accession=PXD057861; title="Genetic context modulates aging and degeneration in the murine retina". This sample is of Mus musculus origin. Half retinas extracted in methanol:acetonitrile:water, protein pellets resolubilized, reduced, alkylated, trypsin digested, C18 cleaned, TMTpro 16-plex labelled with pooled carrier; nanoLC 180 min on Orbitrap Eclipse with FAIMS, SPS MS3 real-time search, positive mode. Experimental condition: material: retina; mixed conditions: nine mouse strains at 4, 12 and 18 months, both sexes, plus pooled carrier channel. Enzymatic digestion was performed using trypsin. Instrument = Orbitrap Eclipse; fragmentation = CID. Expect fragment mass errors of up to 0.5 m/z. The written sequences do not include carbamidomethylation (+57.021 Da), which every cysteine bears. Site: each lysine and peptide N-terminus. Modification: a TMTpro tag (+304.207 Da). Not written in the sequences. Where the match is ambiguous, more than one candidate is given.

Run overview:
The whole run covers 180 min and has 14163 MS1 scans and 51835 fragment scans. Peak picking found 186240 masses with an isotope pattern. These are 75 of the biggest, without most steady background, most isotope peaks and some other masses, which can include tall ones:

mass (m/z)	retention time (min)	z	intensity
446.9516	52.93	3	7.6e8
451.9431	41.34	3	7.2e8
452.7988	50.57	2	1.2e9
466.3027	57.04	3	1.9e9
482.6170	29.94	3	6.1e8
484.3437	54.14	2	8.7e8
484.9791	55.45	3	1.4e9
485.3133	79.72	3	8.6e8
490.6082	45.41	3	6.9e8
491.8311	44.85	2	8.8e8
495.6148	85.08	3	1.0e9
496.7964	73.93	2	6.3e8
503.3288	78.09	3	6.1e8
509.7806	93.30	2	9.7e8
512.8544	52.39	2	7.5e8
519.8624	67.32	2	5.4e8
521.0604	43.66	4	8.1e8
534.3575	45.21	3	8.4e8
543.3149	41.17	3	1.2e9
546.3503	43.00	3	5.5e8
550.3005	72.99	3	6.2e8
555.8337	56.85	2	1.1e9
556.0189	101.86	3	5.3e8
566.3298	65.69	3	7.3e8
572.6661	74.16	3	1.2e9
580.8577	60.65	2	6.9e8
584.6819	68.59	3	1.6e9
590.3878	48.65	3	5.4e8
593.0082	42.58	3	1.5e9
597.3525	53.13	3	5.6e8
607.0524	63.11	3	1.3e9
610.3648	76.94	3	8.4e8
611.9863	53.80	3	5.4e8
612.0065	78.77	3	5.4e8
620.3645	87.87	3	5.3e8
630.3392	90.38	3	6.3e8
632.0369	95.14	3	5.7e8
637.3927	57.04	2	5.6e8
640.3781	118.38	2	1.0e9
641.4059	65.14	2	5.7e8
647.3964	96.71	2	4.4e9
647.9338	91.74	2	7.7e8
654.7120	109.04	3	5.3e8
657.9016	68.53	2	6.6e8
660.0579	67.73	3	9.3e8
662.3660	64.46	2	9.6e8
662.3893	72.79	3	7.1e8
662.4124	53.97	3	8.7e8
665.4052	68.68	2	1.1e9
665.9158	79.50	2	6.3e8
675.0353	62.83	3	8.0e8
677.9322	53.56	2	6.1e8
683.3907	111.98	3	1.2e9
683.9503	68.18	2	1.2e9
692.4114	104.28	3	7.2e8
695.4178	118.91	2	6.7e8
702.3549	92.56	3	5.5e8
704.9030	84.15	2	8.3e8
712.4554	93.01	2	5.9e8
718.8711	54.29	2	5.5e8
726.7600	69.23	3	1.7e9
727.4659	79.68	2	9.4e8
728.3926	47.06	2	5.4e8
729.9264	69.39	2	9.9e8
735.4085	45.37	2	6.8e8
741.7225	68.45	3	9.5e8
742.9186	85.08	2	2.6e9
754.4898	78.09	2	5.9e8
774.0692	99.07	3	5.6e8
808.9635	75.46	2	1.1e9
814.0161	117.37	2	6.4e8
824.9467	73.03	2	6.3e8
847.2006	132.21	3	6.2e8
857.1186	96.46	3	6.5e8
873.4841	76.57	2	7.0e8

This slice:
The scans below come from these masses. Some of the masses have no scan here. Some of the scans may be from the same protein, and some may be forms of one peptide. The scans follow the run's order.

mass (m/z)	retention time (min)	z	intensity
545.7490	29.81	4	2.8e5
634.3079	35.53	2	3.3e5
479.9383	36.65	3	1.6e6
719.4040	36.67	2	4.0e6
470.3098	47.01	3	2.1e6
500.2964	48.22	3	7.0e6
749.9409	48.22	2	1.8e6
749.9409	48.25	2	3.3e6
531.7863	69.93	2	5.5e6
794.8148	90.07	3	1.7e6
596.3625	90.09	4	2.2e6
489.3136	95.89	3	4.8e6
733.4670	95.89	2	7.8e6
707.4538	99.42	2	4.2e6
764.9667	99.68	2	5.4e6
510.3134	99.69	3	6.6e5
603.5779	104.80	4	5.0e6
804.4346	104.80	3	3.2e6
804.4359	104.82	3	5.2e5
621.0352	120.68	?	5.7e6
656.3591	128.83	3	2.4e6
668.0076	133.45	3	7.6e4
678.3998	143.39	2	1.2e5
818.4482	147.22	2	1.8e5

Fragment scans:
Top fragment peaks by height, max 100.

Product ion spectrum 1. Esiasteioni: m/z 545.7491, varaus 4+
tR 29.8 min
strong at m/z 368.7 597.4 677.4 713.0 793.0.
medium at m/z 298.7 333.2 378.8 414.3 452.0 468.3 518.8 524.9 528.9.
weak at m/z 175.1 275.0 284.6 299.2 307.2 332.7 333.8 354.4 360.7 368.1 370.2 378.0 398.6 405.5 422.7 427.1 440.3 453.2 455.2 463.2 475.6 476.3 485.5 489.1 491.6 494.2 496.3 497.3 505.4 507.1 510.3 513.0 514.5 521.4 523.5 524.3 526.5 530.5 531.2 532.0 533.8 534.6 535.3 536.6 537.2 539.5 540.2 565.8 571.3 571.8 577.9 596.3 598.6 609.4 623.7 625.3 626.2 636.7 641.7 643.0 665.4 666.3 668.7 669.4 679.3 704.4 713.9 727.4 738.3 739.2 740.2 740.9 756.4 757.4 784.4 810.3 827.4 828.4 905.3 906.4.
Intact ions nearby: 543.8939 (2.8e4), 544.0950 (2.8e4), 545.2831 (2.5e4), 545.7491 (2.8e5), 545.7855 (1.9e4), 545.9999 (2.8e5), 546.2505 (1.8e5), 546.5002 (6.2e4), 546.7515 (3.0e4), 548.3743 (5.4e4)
Best hit: YQCACNPGYHPTHDR
Posterior probability: 0.99
Also possible: nothing close
Source protein: Fibrillin-1 (Fbn1, Q61554)
Ion assignments: 298.7 b_2++, 378.8 b_3++, 414.3 b_4++, 452.0 y_11+++, 468.3 b_1, 510.3 y_4-H2O, 528.9 y_13+++, 540.2 y_9++, 596.3 b_2, 597.4 y_10++, 625.3 y_5, 626.2 y_5 iso1, 677.4 y_11++, 713.0 y_12++, 756.4 b_3, 757.4 b_3 iso1, 793.0 y_13++, 827.4 b_4, 828.4 b_4 iso1

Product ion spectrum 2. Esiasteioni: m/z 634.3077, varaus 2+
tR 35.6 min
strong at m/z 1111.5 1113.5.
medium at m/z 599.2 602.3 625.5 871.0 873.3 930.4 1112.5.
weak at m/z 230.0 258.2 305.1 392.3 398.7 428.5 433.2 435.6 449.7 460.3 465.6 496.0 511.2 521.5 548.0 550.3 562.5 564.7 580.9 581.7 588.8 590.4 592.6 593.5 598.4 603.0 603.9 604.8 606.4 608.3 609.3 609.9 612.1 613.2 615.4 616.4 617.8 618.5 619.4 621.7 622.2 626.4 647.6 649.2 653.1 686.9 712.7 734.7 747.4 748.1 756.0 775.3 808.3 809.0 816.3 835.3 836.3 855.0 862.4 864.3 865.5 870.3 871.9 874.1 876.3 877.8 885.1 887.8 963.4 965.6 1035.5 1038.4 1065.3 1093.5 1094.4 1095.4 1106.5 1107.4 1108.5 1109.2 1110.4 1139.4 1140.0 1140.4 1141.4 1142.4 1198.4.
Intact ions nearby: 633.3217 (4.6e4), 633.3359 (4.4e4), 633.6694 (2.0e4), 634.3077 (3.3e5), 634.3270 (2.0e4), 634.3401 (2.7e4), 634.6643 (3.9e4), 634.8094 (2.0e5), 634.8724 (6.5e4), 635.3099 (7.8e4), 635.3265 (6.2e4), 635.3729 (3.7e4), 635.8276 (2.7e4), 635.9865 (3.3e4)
Best hit: STCYGGYR
Posterior probability: 0.90
Also possible: nothing close
Source protein: Fibrillin-1 (Fbn1, Q61554)
Ion assignments: 392.3 b_1, 615.4 y_5, 625.5 precursor-H2O++, 816.3 b_4, 873.3 b_5, 874.1 b_5 iso1, 876.3 y_7, 930.4 b_6, 1093.5 b_7, 1094.4 b_7 iso1

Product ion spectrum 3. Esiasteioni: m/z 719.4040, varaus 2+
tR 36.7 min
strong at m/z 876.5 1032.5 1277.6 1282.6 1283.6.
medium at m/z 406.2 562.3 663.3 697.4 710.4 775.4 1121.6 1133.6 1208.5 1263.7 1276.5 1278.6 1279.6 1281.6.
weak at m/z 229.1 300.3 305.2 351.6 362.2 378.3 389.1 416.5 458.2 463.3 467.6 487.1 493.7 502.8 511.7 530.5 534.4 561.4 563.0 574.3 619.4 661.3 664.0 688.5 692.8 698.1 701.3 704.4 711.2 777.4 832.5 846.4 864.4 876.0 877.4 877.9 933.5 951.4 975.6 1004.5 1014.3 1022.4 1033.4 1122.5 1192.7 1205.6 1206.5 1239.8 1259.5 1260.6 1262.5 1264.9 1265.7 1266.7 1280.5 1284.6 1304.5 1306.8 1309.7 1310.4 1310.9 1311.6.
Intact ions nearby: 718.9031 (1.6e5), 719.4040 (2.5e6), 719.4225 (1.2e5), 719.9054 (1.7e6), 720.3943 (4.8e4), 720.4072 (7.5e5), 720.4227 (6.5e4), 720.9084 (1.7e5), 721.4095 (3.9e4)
Best hit: TGVTGGSSAVAAR
Posterior probability: 0.99
Also possible: nothing close
Source protein: Regulator of G-protein signaling 9-binding protein (Rgs9bp, Q148R9)
Ion assignments: 300.3 y_3-NH3, 406.2 b_1, 463.3 b_2, 534.4 a_3, 562.3 b_3, 574.3 y_6, 663.3 b_4, 701.3 y_8-NH3, 710.4 precursor-H2O++, 775.4 y_9, 777.4 b_6, 864.4 b_7, 876.5 y_10, 877.4 y_10 iso1, 933.5 b_8-H2O, 951.4 b_8, 975.6 y_11, 1022.4 b_9, 1032.5 y_12, 1033.4 y_12 iso1, 1121.6 b_10, 1122.5 b_10 iso1, 1192.7 b_11, 1263.7 b_12, 1264.9 b_12 iso1

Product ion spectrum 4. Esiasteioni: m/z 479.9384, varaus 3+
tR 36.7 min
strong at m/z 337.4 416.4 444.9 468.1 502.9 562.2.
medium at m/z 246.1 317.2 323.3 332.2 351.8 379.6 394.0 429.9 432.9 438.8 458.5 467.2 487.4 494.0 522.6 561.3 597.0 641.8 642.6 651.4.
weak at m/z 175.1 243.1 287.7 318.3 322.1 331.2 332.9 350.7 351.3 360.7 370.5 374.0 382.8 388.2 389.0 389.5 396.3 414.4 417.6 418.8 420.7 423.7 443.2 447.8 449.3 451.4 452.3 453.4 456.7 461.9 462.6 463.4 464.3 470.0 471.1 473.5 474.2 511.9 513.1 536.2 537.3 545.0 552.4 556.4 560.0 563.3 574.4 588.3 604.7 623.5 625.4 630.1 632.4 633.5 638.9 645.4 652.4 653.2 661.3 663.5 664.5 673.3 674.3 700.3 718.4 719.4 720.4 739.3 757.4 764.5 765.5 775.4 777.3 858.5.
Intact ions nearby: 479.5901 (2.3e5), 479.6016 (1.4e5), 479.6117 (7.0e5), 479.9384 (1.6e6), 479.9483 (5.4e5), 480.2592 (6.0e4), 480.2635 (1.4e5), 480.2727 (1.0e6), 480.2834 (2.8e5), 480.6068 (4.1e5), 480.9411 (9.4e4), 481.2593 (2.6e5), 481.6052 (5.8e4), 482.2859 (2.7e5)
Same neutral mass as scan 3, at another charge and at about the same time. Recurring here: scan 3's b_2, b_3, b_4, y_6 and y_9.
Best hit: TGVTGGSSAVAAR
Posterior probability: 0.99
Also possible: nothing close
Source protein: Regulator of G-protein signaling 9-binding protein (Rgs9bp, Q148R9)
Ion assignments: 175.1 y_1, 246.1 y_2, 317.2 y_3, 331.2 y_7++, 416.4 y_4, 429.9 y_10-H2O++, 432.9 b_7++, 438.8 y_10++, 463.4 b_2, 464.3 b_2 iso1, 487.4 y_5, 502.9 b_9-H2O++, 511.9 b_9++, 561.3 b_10++, 562.2 b_3, 563.3 b_3 iso1, 574.4 y_6, 597.0 b_11++, 661.3 y_7, 663.5 b_4, 664.5 b_4 iso1, 718.4 y_8, 719.4 y_8 iso1, 720.4 b_5, 775.4 y_9

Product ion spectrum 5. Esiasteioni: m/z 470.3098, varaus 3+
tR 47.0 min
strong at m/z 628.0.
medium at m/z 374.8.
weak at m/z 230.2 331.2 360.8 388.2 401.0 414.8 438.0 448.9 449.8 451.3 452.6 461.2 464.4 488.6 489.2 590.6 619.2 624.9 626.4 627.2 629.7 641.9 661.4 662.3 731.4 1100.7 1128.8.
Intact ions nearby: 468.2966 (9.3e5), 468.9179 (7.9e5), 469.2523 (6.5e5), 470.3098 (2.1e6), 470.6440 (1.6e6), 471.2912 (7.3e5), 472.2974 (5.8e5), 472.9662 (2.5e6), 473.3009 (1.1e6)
Best hit: no reliable match

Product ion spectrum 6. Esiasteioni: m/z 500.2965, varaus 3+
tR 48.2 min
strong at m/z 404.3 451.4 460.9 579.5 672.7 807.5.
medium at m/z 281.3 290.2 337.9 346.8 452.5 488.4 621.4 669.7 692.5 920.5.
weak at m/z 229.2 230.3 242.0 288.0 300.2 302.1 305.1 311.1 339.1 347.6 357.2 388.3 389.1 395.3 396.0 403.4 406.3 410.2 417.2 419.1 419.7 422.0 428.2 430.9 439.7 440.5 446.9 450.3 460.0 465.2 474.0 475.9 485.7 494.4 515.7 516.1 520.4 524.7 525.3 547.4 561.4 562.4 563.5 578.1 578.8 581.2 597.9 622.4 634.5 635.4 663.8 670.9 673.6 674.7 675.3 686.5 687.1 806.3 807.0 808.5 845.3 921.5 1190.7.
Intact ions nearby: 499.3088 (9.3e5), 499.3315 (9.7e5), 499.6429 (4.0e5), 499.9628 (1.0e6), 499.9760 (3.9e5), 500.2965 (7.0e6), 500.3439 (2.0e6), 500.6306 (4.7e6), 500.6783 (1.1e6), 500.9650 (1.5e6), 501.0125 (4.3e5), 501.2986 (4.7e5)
Best hit: NTTADLQK
Posterior probability: 0.98
Also possible: nothing close
Source protein: Hepatoma-derived growth factor-related protein 3 (Hdgfl3, Q9JMG7)
Ion assignments: 290.2 y_2++, 337.9 b_4-H2O++, 346.8 b_4++ or y_3++, 404.3 y_4++ or b_5++, 430.9 y_5-H2O++, 451.4 y_1, 452.5 y_1 iso1, 460.9 b_6++, 494.4 precursor-H2O+++, 524.7 b_7++, 562.4 y_2-NH3, 563.5 y_2-NH3 iso1, 579.5 y_2, 621.4 b_3, 622.4 b_3 iso1, 692.5 y_3 or b_4, 807.5 y_4 or b_5, 920.5 b_6, 921.5 b_6 iso1

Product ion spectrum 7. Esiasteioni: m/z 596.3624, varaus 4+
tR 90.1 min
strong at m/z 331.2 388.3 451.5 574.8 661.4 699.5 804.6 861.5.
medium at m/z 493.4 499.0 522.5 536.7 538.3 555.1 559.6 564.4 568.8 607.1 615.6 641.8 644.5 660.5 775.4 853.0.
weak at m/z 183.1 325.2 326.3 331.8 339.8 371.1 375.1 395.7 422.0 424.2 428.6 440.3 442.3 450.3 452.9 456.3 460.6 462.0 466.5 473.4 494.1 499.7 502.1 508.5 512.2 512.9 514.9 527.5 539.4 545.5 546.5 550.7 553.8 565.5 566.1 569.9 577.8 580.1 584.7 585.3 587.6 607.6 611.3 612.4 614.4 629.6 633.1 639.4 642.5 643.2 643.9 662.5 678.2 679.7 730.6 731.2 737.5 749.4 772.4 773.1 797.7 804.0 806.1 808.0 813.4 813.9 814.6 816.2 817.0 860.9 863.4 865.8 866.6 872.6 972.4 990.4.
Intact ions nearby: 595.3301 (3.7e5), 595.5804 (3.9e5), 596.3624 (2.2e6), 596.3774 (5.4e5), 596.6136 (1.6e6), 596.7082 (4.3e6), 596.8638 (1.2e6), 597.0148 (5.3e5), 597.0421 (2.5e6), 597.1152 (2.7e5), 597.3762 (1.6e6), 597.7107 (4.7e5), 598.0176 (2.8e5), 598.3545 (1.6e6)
Best hit: MEIATKDPLNPIK
Posterior probability: 0.99
Also possible: nothing close
Source protein: Inorganic pyrophosphatase (Ppa1, Q9D819)
Ion assignments: 331.2 y_3++, 388.3 y_4++, 451.5 y_1, 493.4 y_6++, 564.4 y_2, 607.1 y_11+++, 641.8 b_6++, 660.5 b_3-H2O, 661.4 y_3, 662.5 y_3 iso1, 699.5 b_7++, 749.4 b_4, 775.4 y_4, 804.6 b_9++, 861.5 b_10++

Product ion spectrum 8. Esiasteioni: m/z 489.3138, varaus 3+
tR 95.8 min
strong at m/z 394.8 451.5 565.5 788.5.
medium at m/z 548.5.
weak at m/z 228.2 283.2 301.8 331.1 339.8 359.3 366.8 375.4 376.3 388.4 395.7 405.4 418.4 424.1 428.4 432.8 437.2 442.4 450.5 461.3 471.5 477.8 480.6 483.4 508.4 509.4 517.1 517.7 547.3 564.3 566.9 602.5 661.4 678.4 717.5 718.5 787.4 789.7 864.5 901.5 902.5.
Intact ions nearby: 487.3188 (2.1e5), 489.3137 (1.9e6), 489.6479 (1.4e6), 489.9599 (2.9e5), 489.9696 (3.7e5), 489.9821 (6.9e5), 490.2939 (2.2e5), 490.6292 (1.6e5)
Best hit: ALLDALNK
Posterior probability: 0.99
Also possible: nothing close
Source protein: Regulator of G-protein signaling 9-binding protein (Rgs9bp, Q148R9)
Ion assignments: 283.2 y_2++, 339.8 y_3++, 359.3 b_4++, 375.4 y_4++, 376.3 b_1, 394.8 b_5++, 432.8 y_5++, 442.4 b_6-H2O++, 451.5 b_6++ or y_1, 508.4 b_7++, 548.5 y_2-NH3, 565.5 y_2, 602.5 b_3, 661.4 y_3-NH3, 678.4 y_3, 717.5 b_4, 718.5 b_4 iso1, 788.5 b_5, 789.7 b_5 iso1, 864.5 y_5, 901.5 b_6, 902.5 b_6 iso1

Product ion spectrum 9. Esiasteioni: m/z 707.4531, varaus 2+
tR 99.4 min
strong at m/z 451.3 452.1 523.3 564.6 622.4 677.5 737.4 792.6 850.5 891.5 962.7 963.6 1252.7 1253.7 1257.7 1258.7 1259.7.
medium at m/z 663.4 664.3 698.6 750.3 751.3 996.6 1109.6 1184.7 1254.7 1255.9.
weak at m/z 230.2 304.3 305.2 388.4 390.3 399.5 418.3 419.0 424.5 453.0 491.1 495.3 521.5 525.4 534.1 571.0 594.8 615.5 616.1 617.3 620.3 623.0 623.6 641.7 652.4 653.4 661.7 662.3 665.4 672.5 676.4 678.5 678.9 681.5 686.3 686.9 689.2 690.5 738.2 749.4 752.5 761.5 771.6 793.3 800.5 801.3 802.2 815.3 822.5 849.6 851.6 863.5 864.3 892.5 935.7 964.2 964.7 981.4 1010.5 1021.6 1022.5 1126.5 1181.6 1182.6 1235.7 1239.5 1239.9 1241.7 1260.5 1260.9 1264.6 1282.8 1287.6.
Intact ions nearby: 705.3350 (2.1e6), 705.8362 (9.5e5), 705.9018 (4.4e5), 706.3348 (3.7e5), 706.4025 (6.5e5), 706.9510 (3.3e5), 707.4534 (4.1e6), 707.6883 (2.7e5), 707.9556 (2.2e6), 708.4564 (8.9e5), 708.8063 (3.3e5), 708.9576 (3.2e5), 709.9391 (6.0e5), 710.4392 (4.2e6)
Best hit: FAVDIIK
Posterior probability: 0.99
Also possible: nothing close
Source protein: Inorganic pyrophosphatase (Ppa1, Q9D819)
Ion assignments: 424.5 a_1, 451.3 y_1, 452.1 b_1, 453.0 b_1 iso1, 495.3 a_2, 523.3 b_2, 564.6 y_2, 622.4 b_3, 677.5 y_3, 678.5 y_3 iso1, 698.6 precursor-H2O++, 737.4 b_4, 738.2 b_4 iso1, 792.6 y_4, 850.5 b_5, 851.6 b_5 iso1, 891.5 y_5, 892.5 y_5 iso1, 962.7 y_6, 963.6 b_6

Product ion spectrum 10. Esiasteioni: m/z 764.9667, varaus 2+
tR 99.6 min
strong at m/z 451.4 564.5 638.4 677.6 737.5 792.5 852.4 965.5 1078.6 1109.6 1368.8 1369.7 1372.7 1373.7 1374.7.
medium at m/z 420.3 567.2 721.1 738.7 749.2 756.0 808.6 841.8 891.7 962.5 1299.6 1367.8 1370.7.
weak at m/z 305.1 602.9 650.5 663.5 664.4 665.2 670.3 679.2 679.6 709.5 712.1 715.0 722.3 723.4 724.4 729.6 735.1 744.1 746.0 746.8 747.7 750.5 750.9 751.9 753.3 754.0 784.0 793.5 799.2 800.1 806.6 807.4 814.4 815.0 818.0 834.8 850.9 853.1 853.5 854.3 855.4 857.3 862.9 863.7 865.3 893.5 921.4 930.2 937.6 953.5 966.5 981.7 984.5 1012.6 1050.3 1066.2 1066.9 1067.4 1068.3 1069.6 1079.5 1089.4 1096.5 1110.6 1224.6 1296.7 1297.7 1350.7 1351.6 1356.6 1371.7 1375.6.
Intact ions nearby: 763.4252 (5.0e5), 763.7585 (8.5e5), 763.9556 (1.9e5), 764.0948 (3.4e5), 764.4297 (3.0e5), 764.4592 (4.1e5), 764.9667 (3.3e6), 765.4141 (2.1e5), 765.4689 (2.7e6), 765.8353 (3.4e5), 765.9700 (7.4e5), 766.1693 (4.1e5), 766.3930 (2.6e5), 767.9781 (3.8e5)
Relative to scan 9, this peptide measures about 115.03 Da heavier. The peaks in common include that scan's y_1, y_2, y_3, y_4, y_5 and y_6. Shifted by that mass: scan 9's b_1 to 567.2 (b_2 here), b_2 to 638.4 (b_3 here), b_3 to 737.5 (b_4 here), b_4 to 852.4 (b_5 here), b_5 to 965.5 (b_6 here).
Best hit: DFAVDIIK
Posterior probability: 0.99
Also possible: nothing close
Source protein: Inorganic pyrophosphatase (Ppa1, Q9D819)
Ion assignments: 420.3 b_1, 451.4 y_1, 564.5 y_2, 567.2 b_2, 638.4 b_3, 677.6 y_3, 737.5 b_4, 756.0 precursor-H2O++, 792.5 y_4, 793.5 y_4 iso1, 852.4 b_5, 891.7 y_5, 937.6 a_6, 962.5 y_6, 965.5 b_6, 966.5 b_6 iso1, 1078.6 b_7, 1079.5 b_7 iso1, 1109.6 y_7, 1110.6 y_7 iso1

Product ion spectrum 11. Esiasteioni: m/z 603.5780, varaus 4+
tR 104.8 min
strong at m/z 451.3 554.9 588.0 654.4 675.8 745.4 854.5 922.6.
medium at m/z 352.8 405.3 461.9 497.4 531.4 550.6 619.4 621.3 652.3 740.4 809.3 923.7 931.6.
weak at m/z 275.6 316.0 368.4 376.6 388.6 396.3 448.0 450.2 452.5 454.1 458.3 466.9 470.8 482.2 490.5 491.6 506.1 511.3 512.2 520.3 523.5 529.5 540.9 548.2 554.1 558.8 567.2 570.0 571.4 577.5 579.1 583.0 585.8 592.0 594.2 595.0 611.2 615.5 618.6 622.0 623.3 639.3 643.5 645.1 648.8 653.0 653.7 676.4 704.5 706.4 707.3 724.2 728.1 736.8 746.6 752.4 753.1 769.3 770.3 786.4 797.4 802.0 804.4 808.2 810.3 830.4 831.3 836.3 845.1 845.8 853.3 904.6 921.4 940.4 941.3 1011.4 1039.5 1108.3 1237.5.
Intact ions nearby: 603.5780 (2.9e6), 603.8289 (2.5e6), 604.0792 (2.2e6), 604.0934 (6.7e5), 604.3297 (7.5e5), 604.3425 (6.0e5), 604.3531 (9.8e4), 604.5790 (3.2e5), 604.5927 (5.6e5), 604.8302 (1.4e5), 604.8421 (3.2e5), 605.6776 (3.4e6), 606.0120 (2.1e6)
Best hit: GFNEGLWEIENNPGVK
Posterior probability: 0.99
Also possible: nothing close
Source protein: Hepatoma-derived growth factor-related protein 3 (Hdgfl3, Q9JMG7)
Ion assignments: 352.8 y_4++, 405.3 b_5++, 451.3 y_1, 452.5 y_1 iso1, 461.9 b_6++, 466.9 y_6++, 531.4 y_7++, 550.6 y_2, 554.9 b_7++, 588.0 y_8++, 619.4 b_8++, 623.3 b_3, 652.3 y_9++, 675.8 b_9++, 704.5 y_4, 736.8 y_10-H2O++ or y_10-NH3++, 740.4 b_10++, 745.4 y_10++, 752.4 b_4, 809.3 b_5, 810.3 b_5 iso1, 854.5 b_12++, 904.6 b_6-H2O, 922.6 b_6, 923.7 b_6 iso1, 931.6 b_14++, 1237.5 b_8

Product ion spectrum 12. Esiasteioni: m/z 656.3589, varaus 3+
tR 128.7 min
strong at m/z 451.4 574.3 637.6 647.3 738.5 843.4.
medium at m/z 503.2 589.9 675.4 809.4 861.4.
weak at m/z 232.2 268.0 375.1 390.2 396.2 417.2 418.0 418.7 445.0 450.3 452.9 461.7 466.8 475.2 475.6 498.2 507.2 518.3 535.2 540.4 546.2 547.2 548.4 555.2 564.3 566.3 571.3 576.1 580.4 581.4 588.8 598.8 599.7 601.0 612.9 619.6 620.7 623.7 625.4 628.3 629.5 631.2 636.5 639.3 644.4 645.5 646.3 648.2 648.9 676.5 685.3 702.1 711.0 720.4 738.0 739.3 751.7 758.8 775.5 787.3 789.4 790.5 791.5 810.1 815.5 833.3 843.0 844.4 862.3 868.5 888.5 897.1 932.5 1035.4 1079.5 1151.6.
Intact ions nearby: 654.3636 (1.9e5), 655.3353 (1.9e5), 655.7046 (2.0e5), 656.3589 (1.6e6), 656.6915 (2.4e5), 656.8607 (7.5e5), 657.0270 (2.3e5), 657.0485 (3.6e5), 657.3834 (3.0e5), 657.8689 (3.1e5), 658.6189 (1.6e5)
Best hit: LSVNDVFVIEEWGR
Posterior probability: 0.90
Also possible: nothing close
Source protein: Peroxiredoxin-5, mitochondrial (Prdx5, P99029)
Ion assignments: 232.2 y_2, 390.2 a_1, 445.0 y_7++, 518.3 y_8++, 540.4 b_7++, 547.2 y_4, 589.9 b_8++, 625.4 y_10++, 637.6 b_9-H2O++, 711.0 b_10++, 789.4 y_6, 790.5 y_6 iso1, 815.5 b_5-H2O, 868.5 b_12++, 888.5 y_7, 897.1 b_13++, 932.5 b_6, 1035.4 y_8, 1079.5 b_7

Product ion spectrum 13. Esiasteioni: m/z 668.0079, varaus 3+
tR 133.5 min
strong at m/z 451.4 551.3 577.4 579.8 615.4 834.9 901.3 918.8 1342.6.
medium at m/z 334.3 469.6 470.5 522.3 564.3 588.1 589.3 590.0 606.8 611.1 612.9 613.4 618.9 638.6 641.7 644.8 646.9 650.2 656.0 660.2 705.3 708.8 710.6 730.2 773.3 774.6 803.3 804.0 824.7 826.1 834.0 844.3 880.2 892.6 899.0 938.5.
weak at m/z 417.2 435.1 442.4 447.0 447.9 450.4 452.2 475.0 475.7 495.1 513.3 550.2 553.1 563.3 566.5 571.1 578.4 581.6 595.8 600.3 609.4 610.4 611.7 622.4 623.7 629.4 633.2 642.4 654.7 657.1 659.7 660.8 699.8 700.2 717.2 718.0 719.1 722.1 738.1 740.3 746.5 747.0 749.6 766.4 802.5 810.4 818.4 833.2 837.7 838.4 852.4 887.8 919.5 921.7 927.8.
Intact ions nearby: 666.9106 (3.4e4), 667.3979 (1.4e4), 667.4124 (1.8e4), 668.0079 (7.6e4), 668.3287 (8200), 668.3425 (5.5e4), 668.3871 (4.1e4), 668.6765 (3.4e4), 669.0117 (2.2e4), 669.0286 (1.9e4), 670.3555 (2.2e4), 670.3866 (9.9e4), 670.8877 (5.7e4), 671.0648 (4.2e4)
Best hit: GYIWNYGAIPQTWE
Posterior probability: 0.85
Also possible: another sequence or form, probability 0.15
Source protein: Inorganic pyrophosphatase (Ppa1, Q9D819) (or a close relative)
Ion assignments: 334.3 a_1 or y_2, 435.1 y_3, 551.3 b_6++, 563.3 y_4, 579.8 b_7++, 615.4 b_8++, 660.2 y_5, 773.3 y_6, 834.9 b_12++, 844.3 y_7, 901.3 y_8, 918.8 b_13-H2O++, 938.5 b_5, 1342.6 b_9

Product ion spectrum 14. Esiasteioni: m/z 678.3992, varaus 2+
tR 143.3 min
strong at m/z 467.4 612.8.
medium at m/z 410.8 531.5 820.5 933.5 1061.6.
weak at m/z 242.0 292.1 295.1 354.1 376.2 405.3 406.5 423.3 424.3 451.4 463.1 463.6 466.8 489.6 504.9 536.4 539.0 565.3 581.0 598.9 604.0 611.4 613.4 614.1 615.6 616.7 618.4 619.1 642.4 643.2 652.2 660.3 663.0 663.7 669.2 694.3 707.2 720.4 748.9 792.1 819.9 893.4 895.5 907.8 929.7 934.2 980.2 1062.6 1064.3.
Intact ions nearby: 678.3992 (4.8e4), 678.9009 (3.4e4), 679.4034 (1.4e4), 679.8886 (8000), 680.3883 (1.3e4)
Best hit: ASPFLLQYI
Posterior probability: 0.99
Also possible: nothing close
Source protein: Phosphoribosyl pyrophosphate synthase-associated protein 2 (Prpsap2, Q8R574) (or a close relative)
Ion assignments: 295.1 y_2, 405.3 y_3-H2O, 423.3 y_3, 424.3 y_3 iso1, 463.1 b_2, 707.2 b_4, 820.5 b_5, 933.5 b_6, 1061.6 b_7, 1062.6 b_7 iso1

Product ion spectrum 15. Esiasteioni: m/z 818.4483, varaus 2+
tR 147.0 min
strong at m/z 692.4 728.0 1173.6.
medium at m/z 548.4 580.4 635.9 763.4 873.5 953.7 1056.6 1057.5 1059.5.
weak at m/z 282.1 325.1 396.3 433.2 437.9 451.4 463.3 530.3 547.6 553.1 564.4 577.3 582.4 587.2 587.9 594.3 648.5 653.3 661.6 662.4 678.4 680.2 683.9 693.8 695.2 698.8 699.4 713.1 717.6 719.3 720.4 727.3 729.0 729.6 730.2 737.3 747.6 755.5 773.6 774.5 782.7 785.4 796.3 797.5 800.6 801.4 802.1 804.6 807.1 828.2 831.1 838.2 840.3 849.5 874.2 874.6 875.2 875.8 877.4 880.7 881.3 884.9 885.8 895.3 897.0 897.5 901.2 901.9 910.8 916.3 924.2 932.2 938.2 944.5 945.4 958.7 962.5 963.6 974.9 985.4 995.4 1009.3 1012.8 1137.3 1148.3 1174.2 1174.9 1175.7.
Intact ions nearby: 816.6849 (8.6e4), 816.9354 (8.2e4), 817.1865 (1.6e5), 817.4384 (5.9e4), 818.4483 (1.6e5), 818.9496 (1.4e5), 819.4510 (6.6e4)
Best hit: GAFPPVWNPLAY
Posterior probability: 0.99
Also possible: nothing close
Source protein: Amine oxidase [flavin-containing] A (Maoa, Q64133)
Ion assignments: 463.3 y_4, 577.3 y_5, 580.4 b_3, 763.4 y_6, 774.5 b_5, 873.5 b_6, 1056.6 y_9, 1057.5 y_9 iso1, 1059.5 b_7, 1173.6 b_8

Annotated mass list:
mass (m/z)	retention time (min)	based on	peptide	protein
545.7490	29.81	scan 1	YQCACNPGYHPTHDR	Fbn1
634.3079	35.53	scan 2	STCYGGYR	Fbn1
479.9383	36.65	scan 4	TGVTGGSSAVAAR	Rgs9bp
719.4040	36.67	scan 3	TGVTGGSSAVAAR	Rgs9bp
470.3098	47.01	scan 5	unknown	-
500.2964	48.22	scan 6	NTTADLQK	Hdgfl3
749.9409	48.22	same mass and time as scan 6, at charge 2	NTTADLQK	Hdgfl3
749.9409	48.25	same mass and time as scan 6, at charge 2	NTTADLQK	Hdgfl3
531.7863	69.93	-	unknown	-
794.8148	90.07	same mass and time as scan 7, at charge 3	MEIATKDPLNPIK	Ppa1
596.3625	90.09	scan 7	MEIATKDPLNPIK	Ppa1
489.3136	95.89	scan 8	ALLDALNK	Rgs9bp
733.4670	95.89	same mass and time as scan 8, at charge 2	ALLDALNK	Rgs9bp
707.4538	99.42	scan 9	FAVDIIK	Ppa1
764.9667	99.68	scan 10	DFAVDIIK	Ppa1
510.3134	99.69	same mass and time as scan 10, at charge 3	DFAVDIIK	Ppa1
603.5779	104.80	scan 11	GFNEGLWEIENNPGVK	Hdgfl3
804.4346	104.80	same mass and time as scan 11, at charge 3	GFNEGLWEIENNPGVK	Hdgfl3
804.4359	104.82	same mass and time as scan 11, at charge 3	GFNEGLWEIENNPGVK	Hdgfl3
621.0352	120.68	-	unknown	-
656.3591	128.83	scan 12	LSVNDVFVIEEWGR	Prdx5
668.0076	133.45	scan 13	GYIWNYGAIPQTWE	Ppa1 (or a close relative)
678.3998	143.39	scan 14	ASPFLLQYI	Prpsap2 (or a close relative)
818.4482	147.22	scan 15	GAFPPVWNPLAY	Maoa

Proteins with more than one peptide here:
- Scans 1 and 2: 2 peptides of Fibrillin-1 (Fbn1, Q61554). These scans cover residues 661-668 and 1180-1194 of its 2873 residues.
- Scans 3, 4 and 8: 2 peptides of Regulator of G-protein signaling 9-binding protein (Rgs9bp, Q148R9). These scans cover residues 8-15 and 115-127 of its 237 residues.
- Scans 6 and 11: 2 peptides of Hepatoma-derived growth factor-related protein 3 (Hdgfl3, Q9JMG7). These scans cover residues 80-95 and 190-197 of its 202 residues.
- Scans 7, 9, 10 and 13: 4 peptides of Inorganic pyrophosphatase (Ppa1, Q9D819). These scans cover residues 58-70, 89-102 and 214-221 of its 289 residues. 1 of the peptides could also come from a close relative.